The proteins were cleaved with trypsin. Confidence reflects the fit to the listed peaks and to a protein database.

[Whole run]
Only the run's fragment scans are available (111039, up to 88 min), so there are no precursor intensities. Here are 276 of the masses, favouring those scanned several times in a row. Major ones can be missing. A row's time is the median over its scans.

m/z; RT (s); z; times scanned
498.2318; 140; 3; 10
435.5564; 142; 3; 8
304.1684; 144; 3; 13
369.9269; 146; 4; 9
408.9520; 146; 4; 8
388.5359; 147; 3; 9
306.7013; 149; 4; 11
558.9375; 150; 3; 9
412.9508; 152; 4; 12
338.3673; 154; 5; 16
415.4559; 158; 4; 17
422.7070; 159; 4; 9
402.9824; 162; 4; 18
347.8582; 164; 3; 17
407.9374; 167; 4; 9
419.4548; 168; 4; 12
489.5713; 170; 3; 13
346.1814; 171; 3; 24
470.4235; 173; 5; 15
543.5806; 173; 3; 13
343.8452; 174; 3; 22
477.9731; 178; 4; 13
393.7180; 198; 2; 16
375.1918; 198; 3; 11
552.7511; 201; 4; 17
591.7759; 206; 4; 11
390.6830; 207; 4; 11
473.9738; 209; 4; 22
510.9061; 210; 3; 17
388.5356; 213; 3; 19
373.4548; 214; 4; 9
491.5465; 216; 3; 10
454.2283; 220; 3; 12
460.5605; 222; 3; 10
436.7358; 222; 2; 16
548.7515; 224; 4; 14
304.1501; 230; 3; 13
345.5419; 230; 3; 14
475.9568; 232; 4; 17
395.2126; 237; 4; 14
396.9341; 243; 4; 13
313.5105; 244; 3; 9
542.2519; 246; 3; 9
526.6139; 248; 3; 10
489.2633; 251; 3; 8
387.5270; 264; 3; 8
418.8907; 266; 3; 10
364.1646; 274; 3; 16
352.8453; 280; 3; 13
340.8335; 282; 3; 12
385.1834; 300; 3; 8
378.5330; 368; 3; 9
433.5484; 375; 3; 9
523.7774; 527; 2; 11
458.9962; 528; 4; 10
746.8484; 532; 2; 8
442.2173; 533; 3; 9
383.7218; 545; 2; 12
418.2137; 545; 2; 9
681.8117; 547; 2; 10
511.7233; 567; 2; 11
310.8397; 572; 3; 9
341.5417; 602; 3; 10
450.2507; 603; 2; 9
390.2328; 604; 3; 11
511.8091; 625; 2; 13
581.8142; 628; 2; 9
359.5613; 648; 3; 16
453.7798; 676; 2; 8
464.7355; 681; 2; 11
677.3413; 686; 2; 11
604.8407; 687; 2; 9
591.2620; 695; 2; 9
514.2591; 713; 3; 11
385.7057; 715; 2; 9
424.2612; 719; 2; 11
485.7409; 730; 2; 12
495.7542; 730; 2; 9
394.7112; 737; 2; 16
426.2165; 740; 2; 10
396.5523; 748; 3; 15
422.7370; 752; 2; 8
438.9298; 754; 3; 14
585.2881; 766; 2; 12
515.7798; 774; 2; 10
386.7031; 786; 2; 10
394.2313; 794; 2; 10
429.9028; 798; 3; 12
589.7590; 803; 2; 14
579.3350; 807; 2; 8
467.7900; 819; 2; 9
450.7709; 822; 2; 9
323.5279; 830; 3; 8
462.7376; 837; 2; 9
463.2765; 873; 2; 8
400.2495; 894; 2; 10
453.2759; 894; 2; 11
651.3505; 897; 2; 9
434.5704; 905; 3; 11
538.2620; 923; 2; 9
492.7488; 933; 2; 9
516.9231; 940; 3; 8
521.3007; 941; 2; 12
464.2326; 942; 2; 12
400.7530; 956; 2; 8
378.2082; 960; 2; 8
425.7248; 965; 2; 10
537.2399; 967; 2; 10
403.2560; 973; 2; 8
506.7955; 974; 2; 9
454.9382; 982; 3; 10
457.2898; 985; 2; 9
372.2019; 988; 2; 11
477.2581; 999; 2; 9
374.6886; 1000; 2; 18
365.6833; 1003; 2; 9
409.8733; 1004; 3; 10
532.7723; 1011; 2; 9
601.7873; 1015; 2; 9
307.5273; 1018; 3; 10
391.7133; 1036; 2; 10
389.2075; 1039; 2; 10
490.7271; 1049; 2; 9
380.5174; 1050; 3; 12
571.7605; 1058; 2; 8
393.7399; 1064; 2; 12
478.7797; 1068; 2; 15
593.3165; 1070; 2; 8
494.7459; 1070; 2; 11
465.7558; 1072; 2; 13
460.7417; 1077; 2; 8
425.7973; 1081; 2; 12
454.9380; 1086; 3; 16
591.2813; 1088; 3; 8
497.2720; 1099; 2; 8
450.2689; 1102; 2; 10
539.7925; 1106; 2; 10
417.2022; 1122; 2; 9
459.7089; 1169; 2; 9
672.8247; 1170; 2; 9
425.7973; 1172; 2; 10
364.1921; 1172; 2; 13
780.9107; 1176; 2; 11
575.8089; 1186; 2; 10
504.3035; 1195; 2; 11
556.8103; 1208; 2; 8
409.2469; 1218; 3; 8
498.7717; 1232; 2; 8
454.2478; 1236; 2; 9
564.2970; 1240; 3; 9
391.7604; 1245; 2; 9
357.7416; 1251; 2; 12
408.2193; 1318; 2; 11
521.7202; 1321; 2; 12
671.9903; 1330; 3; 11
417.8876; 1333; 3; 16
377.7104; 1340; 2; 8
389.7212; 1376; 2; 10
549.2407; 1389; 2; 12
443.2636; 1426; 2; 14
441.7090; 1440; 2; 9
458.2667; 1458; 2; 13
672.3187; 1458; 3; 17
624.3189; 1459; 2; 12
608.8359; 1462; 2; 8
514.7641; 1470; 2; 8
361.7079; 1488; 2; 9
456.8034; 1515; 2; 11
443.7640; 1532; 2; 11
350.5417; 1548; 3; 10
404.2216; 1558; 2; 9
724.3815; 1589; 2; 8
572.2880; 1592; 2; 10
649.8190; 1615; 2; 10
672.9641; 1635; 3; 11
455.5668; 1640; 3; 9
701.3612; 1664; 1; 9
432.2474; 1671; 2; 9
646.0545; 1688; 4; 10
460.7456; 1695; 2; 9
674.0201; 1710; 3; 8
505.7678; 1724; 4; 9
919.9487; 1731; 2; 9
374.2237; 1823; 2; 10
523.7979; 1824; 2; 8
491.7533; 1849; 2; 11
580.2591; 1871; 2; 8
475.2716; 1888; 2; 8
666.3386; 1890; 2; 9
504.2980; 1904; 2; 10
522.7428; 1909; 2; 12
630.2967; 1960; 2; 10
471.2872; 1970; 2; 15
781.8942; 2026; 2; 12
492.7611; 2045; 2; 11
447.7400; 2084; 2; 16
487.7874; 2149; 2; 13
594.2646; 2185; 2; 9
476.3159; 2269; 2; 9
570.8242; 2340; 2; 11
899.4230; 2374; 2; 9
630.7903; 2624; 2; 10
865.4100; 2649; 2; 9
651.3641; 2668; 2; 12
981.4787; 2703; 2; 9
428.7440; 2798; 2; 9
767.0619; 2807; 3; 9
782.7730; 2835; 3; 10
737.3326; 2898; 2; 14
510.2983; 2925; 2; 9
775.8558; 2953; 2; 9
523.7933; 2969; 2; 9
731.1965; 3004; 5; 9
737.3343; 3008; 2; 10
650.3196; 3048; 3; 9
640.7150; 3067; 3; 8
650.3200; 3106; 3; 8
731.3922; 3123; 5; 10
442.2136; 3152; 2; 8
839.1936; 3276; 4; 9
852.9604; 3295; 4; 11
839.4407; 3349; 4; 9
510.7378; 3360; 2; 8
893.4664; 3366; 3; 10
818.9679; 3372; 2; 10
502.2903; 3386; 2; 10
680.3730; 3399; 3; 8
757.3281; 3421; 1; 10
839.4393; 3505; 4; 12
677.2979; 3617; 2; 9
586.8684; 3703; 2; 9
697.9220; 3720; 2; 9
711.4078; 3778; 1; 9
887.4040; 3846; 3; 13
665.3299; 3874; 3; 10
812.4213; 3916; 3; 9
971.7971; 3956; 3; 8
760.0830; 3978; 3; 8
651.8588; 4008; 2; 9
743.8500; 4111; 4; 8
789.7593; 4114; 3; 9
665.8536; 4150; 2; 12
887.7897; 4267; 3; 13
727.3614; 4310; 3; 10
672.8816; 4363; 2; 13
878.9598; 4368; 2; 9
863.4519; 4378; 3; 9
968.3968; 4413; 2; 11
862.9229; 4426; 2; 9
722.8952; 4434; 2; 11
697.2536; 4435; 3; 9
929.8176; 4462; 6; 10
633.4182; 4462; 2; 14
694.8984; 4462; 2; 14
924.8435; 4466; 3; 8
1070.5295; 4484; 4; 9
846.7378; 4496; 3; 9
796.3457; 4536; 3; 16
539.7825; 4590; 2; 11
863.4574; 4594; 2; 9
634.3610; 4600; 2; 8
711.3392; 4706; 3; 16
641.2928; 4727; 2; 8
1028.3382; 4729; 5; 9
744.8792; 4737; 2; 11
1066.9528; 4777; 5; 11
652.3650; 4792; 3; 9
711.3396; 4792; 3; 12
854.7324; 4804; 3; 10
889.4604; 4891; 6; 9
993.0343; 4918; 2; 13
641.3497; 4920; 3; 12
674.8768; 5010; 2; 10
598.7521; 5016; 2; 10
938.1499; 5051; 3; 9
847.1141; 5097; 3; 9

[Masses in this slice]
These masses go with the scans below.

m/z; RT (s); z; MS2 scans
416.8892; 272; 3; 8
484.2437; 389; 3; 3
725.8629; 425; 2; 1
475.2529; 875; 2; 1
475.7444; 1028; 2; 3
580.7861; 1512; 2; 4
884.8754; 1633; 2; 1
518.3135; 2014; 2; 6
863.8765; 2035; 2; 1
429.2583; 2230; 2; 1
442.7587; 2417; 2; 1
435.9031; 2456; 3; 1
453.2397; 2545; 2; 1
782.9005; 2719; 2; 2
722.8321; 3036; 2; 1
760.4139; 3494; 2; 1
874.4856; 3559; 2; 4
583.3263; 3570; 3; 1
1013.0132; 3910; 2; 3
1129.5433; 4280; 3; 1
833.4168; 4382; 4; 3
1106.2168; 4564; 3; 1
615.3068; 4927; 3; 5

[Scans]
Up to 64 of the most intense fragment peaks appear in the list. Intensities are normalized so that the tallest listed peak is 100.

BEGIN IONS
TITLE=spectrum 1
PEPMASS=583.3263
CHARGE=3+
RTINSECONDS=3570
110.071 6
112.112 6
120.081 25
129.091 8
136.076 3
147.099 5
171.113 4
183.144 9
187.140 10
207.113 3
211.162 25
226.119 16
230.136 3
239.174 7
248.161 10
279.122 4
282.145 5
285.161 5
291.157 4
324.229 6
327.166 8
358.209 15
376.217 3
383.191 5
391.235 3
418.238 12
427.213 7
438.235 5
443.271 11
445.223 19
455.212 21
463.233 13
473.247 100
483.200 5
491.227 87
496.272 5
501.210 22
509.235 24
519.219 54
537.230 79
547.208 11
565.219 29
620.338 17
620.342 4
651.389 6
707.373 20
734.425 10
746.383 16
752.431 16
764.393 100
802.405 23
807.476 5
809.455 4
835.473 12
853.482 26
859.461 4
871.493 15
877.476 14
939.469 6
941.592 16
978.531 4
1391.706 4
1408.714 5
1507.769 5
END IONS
Putative peptide: LPLFPTTTIGSFPQTK (prob. 99%)
Matched peaks:
y2: 248.161
y3: 376.217
y5: 620.342
y6: 707.373
y7: 764.393
y8: 877.476
y9: 978.531
b3: 324.229
b8: 871.493
y3-18: 358.209
y7-18: 746.383
y8-18: 859.461
b6-18: 651.389
b7-18: 752.431
b8-18: 853.482
PQT internal: 327.166
imm(F): 120.081

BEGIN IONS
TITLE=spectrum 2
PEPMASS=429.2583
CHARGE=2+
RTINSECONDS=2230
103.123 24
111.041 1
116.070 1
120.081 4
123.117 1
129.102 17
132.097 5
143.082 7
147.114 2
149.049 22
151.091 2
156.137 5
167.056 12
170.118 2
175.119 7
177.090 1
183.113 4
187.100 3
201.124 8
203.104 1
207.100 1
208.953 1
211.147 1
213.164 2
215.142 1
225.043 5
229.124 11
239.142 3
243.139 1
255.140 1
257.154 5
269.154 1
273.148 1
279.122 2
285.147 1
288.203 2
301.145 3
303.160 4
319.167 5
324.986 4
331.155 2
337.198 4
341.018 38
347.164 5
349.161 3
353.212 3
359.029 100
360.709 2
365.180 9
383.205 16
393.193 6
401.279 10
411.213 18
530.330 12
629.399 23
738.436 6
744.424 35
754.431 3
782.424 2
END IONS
Putative peptide: IDVEILR (prob. 85%); alternatively none of these (prob. 15%)
Matched peaks:
y1: 175.119
y2: 288.203
y4: 530.330
y5: 629.399
y6: 744.424
y4-17^2: 257.154
a2: 201.124

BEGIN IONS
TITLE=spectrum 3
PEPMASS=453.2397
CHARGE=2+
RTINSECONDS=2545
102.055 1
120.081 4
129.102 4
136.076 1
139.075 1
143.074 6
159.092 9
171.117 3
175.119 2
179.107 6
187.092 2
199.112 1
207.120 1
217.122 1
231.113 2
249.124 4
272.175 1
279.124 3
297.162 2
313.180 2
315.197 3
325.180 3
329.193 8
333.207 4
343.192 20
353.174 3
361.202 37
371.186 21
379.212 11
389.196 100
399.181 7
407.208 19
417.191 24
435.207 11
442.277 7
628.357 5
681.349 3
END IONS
Putative peptide: EFWLGPR selected as M+1 (prob. 85%); alternatively none of these (prob. 15%)
Matched peaks:
y1: 175.119
y2: 272.175
y3: 329.193
y4: 442.277
y5: 628.357
a1: 102.055
a2: 249.124
a3: 435.207
imm(F): 120.081
imm(W): 159.092

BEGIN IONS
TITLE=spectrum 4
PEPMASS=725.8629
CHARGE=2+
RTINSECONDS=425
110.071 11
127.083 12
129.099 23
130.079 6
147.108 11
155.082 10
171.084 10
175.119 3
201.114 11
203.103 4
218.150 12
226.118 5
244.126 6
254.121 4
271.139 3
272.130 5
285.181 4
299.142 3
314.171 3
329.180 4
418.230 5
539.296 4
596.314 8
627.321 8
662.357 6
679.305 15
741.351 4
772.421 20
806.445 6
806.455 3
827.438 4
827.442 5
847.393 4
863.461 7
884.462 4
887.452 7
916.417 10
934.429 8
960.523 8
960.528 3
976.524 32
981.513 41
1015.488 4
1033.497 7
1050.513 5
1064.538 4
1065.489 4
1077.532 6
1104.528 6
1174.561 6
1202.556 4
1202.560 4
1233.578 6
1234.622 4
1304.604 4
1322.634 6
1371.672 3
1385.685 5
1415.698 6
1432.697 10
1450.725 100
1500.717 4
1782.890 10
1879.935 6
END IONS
Putative peptide: KGTNYDPASVAEAK (prob. 99%)
Matched peaks:
y2: 218.150
y4: 418.230
y8: 772.421
y9: 887.452
y10: 1050.513
y13: 1322.634
b6: 679.305
b8: 847.393
b9: 934.429
b10: 1033.497
b11: 1104.528
b12: 1233.578
b13: 1304.604
y3-18: 329.180
b9-18: 916.417
b10-18: 1015.488
parent: 1450.725

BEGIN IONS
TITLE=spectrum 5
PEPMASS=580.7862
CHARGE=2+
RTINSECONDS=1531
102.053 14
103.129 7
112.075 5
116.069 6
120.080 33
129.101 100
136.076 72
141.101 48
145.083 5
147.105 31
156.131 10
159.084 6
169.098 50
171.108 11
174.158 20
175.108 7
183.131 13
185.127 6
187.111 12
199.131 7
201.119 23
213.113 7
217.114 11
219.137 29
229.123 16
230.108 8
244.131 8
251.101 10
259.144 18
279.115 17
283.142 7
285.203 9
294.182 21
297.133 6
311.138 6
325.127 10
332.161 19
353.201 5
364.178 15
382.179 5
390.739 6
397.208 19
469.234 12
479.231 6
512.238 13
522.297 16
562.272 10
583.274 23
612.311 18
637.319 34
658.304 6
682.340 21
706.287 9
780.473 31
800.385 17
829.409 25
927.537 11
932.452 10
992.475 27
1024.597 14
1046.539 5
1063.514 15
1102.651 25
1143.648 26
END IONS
Putative peptide: PAYFVADYSK (prob. 99%)
Matched peaks:
y3: 397.208
y4: 512.238
y5: 583.274
y6: 682.340
y7: 829.409
y8: 992.475
y9: 1063.514
b2: 169.098
b3: 332.161
b4: 479.231
a2: 141.101
AYF internal: 382.179
imm(F): 120.080
imm(Y): 136.076

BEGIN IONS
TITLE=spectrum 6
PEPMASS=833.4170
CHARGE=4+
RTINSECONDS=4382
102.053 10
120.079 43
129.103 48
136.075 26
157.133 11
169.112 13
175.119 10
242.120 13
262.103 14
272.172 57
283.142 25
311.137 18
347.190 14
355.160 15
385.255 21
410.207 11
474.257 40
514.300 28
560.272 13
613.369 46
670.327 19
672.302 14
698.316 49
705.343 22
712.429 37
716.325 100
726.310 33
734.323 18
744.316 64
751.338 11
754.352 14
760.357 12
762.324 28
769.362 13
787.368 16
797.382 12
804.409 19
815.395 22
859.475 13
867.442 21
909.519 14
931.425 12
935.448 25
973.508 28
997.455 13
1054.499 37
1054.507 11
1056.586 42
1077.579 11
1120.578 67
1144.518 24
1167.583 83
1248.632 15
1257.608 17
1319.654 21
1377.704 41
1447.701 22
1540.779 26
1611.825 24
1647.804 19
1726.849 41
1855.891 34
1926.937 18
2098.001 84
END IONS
Putative peptide: DGKPVSAFHDIPLYADEANGIFNM(+15.99)VVEIPR (prob. 99%)
Matched peaks:
y1: 175.119
y2: 272.172
y3: 385.255
y4: 514.300
y5: 613.369
y6: 712.429
y7: 859.475
y8: 973.508
y9: 1120.578
b10: 1054.499
b11: 1167.583
b13: 1377.704
b14: 1540.779
b15: 1611.825
b16: 1726.849
b17: 1855.891
b18: 1926.937
b20: 2098.001
y8-64: 909.519
y9-64: 1056.586
b3-18: 283.142
PLYAD internal: 560.272
imm(F): 120.079
imm(Y): 136.075

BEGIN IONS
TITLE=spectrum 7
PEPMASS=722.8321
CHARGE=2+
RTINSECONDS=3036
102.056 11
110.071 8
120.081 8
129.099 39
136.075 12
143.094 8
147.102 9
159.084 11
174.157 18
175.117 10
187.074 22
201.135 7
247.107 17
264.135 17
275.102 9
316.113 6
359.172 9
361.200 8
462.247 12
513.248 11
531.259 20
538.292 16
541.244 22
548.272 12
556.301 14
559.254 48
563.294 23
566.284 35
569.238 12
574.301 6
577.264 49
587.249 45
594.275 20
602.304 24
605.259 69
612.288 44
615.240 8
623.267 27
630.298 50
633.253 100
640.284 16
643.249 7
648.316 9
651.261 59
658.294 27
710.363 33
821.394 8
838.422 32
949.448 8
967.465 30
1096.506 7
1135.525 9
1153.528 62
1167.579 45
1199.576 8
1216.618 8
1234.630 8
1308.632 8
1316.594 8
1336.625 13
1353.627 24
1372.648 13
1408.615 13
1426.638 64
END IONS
Putative peptide: QYGEEQFTTWR (prob. 99%)
Matched peaks:
y1: 175.117
y2: 361.200
y3: 462.247
y4: 563.294
y5: 710.363
y6: 838.422
y7: 967.465
y8: 1096.506
y9: 1153.528
y9^2: 577.264
y10: 1316.594
y6-17: 821.394
y7-18: 949.448
y9-18: 1135.525
b2-17: 275.102
a2: 264.135
GEE internal: 316.113
imm(E): 102.056
imm(F): 120.081
imm(Y): 136.075

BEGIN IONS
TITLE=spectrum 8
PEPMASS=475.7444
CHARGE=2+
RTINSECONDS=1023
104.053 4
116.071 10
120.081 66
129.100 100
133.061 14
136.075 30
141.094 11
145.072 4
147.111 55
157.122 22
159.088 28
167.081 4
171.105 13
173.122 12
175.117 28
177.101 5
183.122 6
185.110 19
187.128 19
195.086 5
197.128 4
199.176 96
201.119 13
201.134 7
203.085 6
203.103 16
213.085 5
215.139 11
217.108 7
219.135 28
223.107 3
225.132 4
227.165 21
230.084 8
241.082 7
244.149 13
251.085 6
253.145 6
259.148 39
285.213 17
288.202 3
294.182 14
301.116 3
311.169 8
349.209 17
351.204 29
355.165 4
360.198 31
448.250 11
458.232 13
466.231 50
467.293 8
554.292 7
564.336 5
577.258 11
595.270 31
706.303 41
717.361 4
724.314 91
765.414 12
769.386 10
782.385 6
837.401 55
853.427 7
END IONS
Putative peptide: LLEEN(+0.98)GFK (prob. 98%)
Matched peaks:
y1: 147.111
y2: 294.182
y3: 351.204
y4: 466.231
y5: 595.270
y6: 724.314
y7: 837.401
y5-18: 577.258
y6-18: 706.303
imm(F): 120.081

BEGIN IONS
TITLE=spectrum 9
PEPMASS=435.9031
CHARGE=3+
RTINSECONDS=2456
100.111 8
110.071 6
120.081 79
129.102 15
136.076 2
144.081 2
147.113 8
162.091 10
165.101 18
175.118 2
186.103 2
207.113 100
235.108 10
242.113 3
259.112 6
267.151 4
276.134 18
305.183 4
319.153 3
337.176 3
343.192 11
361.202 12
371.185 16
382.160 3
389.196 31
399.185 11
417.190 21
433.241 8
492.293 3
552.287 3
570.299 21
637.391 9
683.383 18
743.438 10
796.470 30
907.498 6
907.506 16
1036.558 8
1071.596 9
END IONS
Putative peptide: SFFQLIHQGTK (prob. 50%); alternatively SFFQLLHQGTK (prob. 50%)
Matched peaks, assuming the first:
y1: 147.113
y3: 305.183
y4: 433.241
y5: 570.299
y6: 683.383
y7: 796.470
y9: 1071.596
b2: 235.108
y1-18: 129.102
y5-18: 552.287
y8-17: 907.498
a2: 207.113
FQ internal: 276.134
QLIH internal: 492.293
imm(H): 110.071
imm(F): 120.081

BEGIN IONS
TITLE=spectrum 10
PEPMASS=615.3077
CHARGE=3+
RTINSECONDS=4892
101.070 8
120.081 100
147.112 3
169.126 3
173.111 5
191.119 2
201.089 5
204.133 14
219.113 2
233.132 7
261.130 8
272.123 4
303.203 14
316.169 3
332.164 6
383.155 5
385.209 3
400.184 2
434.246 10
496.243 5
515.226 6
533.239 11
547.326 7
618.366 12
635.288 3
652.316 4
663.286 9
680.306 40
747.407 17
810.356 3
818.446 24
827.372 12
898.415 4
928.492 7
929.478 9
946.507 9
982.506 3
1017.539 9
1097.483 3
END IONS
Putative peptide: M(+15.99)LASNFFAQAEALMVGK (prob. 99%)
Matched peaks:
y1: 147.112
y2: 204.133
y3: 303.203
y4: 434.246
y5: 547.326
y6: 618.366
y7: 747.407
y8: 818.446
y9: 946.507
y10: 1017.539
b2: 261.130
b3: 332.164
b5: 533.239
b6: 680.306
b7: 827.372
b8: 898.415
y9-18: 928.492
y9-17: 929.478
b5-18: 515.226
b6-17: 663.286
b7-17: 810.356
a2: 233.132
a6: 652.316
FA-28 internal: 191.119
AE internal: 201.089
FA internal: 219.113
AEA internal: 272.123
ALM internal: 316.169
AEAL internal: 385.209
AQAE internal: 400.184
imm(Q): 101.070
imm(F): 120.081

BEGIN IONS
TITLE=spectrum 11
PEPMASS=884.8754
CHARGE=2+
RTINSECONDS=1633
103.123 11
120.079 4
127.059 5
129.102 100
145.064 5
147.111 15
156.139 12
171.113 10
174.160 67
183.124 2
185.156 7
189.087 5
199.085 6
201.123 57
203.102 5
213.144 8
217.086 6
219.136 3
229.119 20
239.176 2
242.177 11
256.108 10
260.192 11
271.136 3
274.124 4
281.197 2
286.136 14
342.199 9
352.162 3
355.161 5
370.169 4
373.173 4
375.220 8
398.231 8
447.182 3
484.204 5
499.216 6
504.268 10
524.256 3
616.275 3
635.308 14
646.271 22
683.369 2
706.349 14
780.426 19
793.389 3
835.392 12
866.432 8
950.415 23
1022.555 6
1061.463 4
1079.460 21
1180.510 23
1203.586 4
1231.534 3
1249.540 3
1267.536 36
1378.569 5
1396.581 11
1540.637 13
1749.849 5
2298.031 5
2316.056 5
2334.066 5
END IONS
Putative peptide: DIGSESTEDQ(+0.98)AMEDIK (prob. 99%)
Matched peaks:
y1: 147.111
y2: 260.192
y3: 375.220
y4: 504.268
y5: 635.308
y6: 706.349
y7: 835.392
y8: 950.415
y9: 1079.460
y10: 1180.510
y11: 1267.536
y12: 1396.581
y14: 1540.637
b2: 229.119
b3: 286.136
b4: 373.173
y1-18: 129.102
y9-18: 1061.463
y11-18: 1249.540
y12-18: 1378.569
b4-18: 355.161
b5-18: 484.204
a2: 201.123
IG internal: 171.113
ST internal: 189.087

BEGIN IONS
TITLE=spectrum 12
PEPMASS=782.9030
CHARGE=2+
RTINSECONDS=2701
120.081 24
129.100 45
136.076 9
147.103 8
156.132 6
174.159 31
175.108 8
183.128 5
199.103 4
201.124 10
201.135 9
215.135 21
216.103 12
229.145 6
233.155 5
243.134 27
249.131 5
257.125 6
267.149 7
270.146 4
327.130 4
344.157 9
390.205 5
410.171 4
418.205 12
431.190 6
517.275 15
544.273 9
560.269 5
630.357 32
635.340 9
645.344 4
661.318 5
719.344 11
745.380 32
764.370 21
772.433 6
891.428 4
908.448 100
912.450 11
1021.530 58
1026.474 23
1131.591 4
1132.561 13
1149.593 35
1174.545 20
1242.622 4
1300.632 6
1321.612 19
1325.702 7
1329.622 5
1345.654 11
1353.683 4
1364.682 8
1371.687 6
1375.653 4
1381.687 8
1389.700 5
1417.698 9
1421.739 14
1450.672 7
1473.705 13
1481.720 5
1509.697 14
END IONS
Putative peptide: LSSQQIYDIVNER (prob. 99%)
Matched peaks:
y3: 418.205
y4: 517.275
y5: 630.357
y6: 745.380
y7: 908.448
y8: 1021.530
y9: 1149.593
y11: 1364.682
b2: 201.124
b5: 544.273
y7-17: 891.428
y9-18: 1131.591
y9-17: 1132.561
b3-18: 270.146
QQ internal: 257.125
SQQ internal: 344.157
SSQQ internal: 431.190
imm(Y): 136.076

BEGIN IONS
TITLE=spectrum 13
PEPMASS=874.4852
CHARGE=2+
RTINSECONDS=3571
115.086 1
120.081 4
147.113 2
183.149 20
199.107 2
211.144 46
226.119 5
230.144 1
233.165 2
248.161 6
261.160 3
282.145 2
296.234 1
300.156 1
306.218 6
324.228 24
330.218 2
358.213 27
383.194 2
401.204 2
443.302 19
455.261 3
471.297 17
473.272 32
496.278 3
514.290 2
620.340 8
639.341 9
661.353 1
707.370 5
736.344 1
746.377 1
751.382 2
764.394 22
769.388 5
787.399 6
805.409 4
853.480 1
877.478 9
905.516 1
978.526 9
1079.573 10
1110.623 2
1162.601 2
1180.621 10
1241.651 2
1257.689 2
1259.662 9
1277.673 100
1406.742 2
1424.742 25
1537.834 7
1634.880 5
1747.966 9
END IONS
Same neutral mass as scan 1, in a different charge state and at about the same time. The peaks in common include scan 1's b3, y2, y5, y6, y7, y8 and y9.
Putative peptide: LPLFPTTTIGSFPQTK (prob. 99%)
Matched peaks:
y1: 147.113
y2: 248.161
y4: 473.272
y5: 620.340
y6: 707.370
y7: 764.394
y8: 877.478
y9: 978.526
y10: 1079.573
y11: 1180.621
y12: 1277.673
y12^2: 639.341
y13: 1424.742
y14: 1537.834
y15: 1634.880
b2: 211.144
b3: 324.228
b4: 471.297
y3-18: 358.213
y4-18: 455.261
y7-18: 746.377
y11-18: 1162.601
y12-18: 1259.662
y13-18: 1406.742
b3-18: 306.218
b8-18: 853.480
b11-18: 1110.623
b12-18: 1257.689
a2: 183.149
a3: 296.234
a4: 443.302
parent: 1747.966
PT internal: 199.107
PQ internal: 226.119
LF-28 internal: 233.165
LF internal: 261.160
PTT-18 internal: 282.145
PTT internal: 300.156
PTTT internal: 401.204
PTTTI internal: 514.290
imm(F): 120.081

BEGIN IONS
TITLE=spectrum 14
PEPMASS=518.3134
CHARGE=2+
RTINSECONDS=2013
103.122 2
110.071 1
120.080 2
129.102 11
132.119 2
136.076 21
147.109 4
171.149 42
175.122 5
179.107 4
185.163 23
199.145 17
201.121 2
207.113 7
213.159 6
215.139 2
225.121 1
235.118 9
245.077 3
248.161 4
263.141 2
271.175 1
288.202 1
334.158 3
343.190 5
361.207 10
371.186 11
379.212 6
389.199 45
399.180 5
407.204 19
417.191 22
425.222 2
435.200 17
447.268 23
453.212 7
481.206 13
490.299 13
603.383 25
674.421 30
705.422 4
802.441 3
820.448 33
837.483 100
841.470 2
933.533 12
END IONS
Putative peptide: VVYALTTIR (prob. 99%)
Matched peaks:
y1: 175.122
y2: 288.202
y4: 490.299
y5: 603.383
y6: 674.421
y7: 837.483
b2: 199.145
y2-17: 271.175
y7-17: 820.448
a2: 171.149
LT internal: 215.139
VY internal: 263.141
imm(Y): 136.076

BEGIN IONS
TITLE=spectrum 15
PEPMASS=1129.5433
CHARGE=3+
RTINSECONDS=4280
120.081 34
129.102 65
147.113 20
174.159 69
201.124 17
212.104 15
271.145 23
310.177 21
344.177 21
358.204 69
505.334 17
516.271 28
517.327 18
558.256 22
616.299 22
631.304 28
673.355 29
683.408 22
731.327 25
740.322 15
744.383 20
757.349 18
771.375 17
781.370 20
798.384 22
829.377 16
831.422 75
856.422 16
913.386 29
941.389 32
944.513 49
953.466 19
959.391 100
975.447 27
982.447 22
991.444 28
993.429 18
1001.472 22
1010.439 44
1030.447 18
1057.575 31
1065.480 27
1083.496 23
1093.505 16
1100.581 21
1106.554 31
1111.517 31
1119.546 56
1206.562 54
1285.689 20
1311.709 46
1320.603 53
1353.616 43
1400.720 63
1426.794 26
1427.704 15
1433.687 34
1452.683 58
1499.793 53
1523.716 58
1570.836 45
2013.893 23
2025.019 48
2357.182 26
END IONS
Putative peptide: QSASGPAM(+15.99)TYPVFVAASASLLNSGSSSQSYLYK selected as M+1 (prob. 75%); alternatively QSASGP(+15.99)AMTYPVFVAASASLLNSGSSSQSYLYK selected as M+1 (prob. 10%); alternatively none of these (prob. 15%)
Matched peaks, assuming the first:
y1: 147.113
y2: 310.177
y5: 673.355
y10: 1119.546
y12: 1320.603
y13: 1433.687
b10: 1010.439
b12: 1206.562
b13: 1353.616
b14: 1452.683
b15: 1523.716
y1-18: 129.102
imm(F): 120.081

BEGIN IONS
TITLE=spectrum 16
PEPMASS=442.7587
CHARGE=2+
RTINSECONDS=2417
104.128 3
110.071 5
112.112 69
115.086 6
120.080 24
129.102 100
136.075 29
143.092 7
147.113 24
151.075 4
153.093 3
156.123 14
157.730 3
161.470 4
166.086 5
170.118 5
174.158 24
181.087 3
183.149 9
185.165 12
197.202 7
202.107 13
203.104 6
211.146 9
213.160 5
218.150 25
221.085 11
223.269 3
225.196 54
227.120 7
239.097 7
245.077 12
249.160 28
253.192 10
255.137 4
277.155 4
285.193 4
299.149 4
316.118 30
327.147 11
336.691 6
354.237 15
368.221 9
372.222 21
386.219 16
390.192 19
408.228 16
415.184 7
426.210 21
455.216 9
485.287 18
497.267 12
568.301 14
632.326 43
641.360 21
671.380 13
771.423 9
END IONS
Putative peptide: unidentified

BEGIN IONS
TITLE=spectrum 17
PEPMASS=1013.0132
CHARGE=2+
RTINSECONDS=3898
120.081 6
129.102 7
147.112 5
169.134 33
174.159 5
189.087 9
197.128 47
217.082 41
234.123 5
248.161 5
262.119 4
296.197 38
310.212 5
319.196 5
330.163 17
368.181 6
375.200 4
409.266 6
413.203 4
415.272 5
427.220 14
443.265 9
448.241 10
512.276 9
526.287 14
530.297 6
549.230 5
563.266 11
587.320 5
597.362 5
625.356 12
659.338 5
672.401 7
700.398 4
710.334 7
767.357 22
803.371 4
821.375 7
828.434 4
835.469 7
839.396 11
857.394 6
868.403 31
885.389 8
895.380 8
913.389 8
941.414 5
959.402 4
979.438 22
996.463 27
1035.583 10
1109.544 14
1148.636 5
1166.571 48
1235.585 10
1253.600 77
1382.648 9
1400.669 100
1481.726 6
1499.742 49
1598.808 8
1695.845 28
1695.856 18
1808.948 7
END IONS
Putative peptide: SELPVVFSGIQTGFDEATK (prob. 99%)
Matched peaks:
y1: 147.112
y2: 248.161
y3: 319.196
y4: 448.241
y5: 563.266
y6: 710.334
y7: 767.357
y8: 868.403
y9: 996.463
y10: 1109.544
y11: 1166.571
y12: 1253.600
y13: 1400.669
y14: 1499.742
y15: 1598.808
y16: 1695.856
y17: 1808.948
b2: 217.082
b3: 330.163
b4: 427.220
b5: 526.287
b6: 625.356
y1-18: 129.102
y9-17: 979.438
y12-18: 1235.585
y13-18: 1382.648
y14-18: 1481.726
a2: 189.087
a6: 597.362
PV-28 internal: 169.134
PV internal: 197.128
PVV internal: 296.197
LPV internal: 310.212
PVVF internal: 443.265
PVVFS internal: 530.297
PVVFSG internal: 587.320
imm(F): 120.081

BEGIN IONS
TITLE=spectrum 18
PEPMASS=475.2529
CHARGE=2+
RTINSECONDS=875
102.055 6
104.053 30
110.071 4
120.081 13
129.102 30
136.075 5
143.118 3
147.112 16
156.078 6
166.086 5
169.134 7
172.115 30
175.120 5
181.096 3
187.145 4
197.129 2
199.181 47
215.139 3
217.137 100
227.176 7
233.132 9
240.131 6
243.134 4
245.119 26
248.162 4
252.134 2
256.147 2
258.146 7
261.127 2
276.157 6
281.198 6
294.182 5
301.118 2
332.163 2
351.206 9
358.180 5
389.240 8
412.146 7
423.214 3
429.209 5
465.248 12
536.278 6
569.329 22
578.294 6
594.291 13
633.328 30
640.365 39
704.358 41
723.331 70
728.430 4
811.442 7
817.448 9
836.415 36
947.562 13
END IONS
Compared with scan 8, this peptide measures about 0.98 Da lighter. The peaks in common include scan 8's y1, y2 and y3. Moved by the same mass: scan 8's y4 to 465.248, y5 to 594.291, y6 to 723.331, y7 to 836.415.
Putative peptide: LLEENGFK (prob. 99%)
Matched peaks:
y1: 147.112
y2: 294.182
y3: 351.206
y4: 465.248
y5: 594.291
y6: 723.331
y7: 836.415
b2: 227.176
y1-18: 129.102
a2: 199.181
ENG internal: 301.118
imm(E): 102.055
imm(F): 120.081

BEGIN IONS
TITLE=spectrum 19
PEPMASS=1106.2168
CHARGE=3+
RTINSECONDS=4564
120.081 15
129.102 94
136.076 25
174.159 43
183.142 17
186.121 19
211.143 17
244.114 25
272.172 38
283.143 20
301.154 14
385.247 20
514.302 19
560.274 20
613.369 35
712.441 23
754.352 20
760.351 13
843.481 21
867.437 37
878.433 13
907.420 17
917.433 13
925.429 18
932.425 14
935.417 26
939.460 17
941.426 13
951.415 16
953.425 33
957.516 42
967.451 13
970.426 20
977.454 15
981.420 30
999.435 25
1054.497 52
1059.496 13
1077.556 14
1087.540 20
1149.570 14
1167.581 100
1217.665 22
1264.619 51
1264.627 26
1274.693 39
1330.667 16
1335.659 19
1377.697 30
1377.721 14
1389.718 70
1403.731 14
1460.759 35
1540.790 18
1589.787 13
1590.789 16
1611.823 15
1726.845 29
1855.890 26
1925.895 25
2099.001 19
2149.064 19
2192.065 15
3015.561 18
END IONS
Putative peptide: DGKPVSAFHDIPLYADEAN(+0.98)GIFNMVVEIPR selected as M+1 (prob. 90%)
Matched peaks:
y2: 272.172
y4: 514.302
y5: 613.369
y6: 712.441
y7: 843.481
y8: 957.516
y10: 1217.665
y11: 1274.693
y12: 1389.718
y13: 1460.759
y14: 1589.787
y19: 2149.064
b3: 301.154
b9: 939.460
b10: 1054.497
b11: 1167.581
b12: 1264.627
b13: 1377.721
b14: 1540.790
b15: 1611.823
b16: 1726.845
b17: 1855.890
b20: 2099.001
b3-18: 283.143
b11-18: 1149.570
IP internal: 211.143
PLYAD internal: 560.274
imm(F): 120.081
imm(Y): 136.076
y14+i: 1590.789

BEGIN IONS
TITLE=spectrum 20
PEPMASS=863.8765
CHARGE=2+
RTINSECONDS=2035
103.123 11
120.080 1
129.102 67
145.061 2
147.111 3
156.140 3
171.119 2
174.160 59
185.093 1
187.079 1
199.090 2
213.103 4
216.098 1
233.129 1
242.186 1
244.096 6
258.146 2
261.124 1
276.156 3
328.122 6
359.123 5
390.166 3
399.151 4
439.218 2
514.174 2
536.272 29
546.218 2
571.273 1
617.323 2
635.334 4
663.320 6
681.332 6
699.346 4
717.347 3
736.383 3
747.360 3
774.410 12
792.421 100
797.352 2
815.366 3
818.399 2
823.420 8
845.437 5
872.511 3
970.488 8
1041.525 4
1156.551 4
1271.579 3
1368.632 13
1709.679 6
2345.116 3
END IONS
Putative peptide: DGADPDDAFSTVPYEK (prob. 99%)
Matched peaks:
y1: 147.111
y2: 276.156
y3: 439.218
y4: 536.272
y5: 635.334
y6: 736.383
y7: 823.420
y8: 970.488
y9: 1041.525
y10: 1156.551
y11: 1271.579
y12: 1368.632
b4: 359.123
y1-18: 129.102
y2-18: 258.146
y15-18^2: 797.352
a2: 145.061
a3: 216.098
PYE internal: 390.166
ADPD internal: 399.151
PDDAF internal: 546.218
imm(F): 120.080

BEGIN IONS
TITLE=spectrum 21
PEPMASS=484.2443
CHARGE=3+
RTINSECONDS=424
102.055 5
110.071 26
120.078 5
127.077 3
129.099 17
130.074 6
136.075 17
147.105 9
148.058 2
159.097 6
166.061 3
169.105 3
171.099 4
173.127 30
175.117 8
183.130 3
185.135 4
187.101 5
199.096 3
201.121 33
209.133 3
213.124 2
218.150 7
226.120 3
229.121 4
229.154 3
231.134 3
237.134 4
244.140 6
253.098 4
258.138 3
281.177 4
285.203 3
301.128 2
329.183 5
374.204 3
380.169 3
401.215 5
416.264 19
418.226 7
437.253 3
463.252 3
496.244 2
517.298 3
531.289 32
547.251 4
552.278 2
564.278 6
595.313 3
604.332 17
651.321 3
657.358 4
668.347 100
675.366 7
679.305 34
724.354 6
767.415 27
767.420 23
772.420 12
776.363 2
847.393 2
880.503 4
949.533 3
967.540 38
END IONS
Same neutral mass as scan 4, in a different charge state and at about the same time. Shared peaks include scan 4's b6, b8, y2, y4 and y8.
Putative peptide: KGTNYDPASVAEAK (prob. 99%)
Matched peaks:
y2: 218.150
y4: 418.226
y5: 517.298
y6: 604.332
y7: 675.366
y8: 772.420
b4: 401.215
b5: 564.278
b6: 679.305
b7: 776.363
b8: 847.393
y2-17: 201.121
y3-18: 329.183
y7-18: 657.358
b5-17: 547.251
b7-17^2: 380.169
imm(E): 102.055
imm(Y): 136.075

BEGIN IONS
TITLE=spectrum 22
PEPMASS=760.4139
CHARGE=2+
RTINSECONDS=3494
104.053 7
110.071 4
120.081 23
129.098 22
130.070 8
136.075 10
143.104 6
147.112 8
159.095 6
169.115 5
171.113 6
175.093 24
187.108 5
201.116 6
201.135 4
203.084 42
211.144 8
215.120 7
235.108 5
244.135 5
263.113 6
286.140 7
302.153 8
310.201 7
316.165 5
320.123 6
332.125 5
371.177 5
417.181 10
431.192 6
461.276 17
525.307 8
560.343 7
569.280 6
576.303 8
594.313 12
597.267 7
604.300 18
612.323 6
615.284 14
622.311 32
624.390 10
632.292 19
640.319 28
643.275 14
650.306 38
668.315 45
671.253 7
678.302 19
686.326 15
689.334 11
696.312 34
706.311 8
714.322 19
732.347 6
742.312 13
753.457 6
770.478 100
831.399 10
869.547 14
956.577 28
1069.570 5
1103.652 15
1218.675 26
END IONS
Putative peptide: MAVDFSVPLVTNVK (prob. 99%)
Matched peaks:
y1: 147.112
y4: 461.276
y5: 560.343
y7: 770.478
y8: 869.547
y9: 956.577
y10: 1103.652
y11: 1218.675
b2: 203.084
b3: 302.153
b4: 417.181
y7-17: 753.457
b7-18: 732.347
a2: 175.093
AVD internal: 286.140
PLVTN internal: 525.307
imm(M): 104.053
imm(F): 120.081

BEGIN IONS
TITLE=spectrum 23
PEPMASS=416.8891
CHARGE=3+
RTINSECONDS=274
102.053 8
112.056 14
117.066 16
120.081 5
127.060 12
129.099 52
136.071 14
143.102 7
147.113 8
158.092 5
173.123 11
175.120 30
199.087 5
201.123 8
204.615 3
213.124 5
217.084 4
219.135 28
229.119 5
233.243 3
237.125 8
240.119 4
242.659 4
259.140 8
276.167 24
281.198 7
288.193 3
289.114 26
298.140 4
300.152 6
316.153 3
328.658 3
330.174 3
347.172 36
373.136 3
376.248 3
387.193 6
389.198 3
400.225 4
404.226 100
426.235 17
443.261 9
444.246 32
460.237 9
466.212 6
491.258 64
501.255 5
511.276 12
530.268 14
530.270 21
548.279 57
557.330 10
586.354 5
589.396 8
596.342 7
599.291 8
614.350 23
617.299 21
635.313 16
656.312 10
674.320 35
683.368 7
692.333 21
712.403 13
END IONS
Putative peptide: KVESLGSGSGATR (prob. 99%)
Matched peaks:
y1: 175.120
y2: 276.167
y4: 404.226
y5: 491.258
y6: 548.279
y7: 635.313
y8: 692.333
b4: 444.246
b5: 557.330
b6: 614.350
y1-17: 158.092
y2-17: 259.140
y3-17: 330.174
y5-18^2: 237.125
y6-18: 530.268
y7-18: 617.299
y8-18: 674.320
b4-18: 426.235
b6-18: 596.342
b7-18: 683.368
a6: 586.354
SL internal: 201.123
ES internal: 217.084
VE internal: 229.119
GSGS internal: 289.114
VES-18 internal: 298.140
VES internal: 316.153

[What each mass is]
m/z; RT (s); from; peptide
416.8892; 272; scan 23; KVESLGSGSGATR
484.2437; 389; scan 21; KGTNYDPASVAEAK
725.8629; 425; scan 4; KGTNYDPASVAEAK
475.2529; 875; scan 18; LLEENGFK
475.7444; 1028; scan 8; LLEEN(+0.98)GFK
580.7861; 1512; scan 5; PAYFVADYSK
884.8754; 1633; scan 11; DIGSESTEDQ(+0.98)AMEDIK
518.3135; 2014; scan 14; VVYALTTIR
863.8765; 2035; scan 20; DGADPDDAFSTVPYEK
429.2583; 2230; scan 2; IDVEILR
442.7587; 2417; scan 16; not assigned
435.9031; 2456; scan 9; SFFQLIHQGTK (I or L uncertain)
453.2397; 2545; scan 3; EFWLGPR selected as M+1
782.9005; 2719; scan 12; LSSQQIYDIVNER
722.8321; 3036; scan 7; QYGEEQFTTWR
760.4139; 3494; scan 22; MAVDFSVPLVTNVK
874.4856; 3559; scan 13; LPLFPTTTIGSFPQTK
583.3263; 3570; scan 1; LPLFPTTTIGSFPQTK
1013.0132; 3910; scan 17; SELPVVFSGIQTGFDEATK
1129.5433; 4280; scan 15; QSASGPAM(+15.99)TYPVFVAASASLLNSGSSSQSYLYK selected as M+1 (site uncertain)
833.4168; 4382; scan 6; DGKPVSAFHDIPLYADEANGIFNM(+15.99)VVEIPR
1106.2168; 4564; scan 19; DGKPVSAFHDIPLYADEAN(+0.98)GIFNMVVEIPR selected as M+1
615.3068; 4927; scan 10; M(+15.99)LASNFFAQAEALMVGK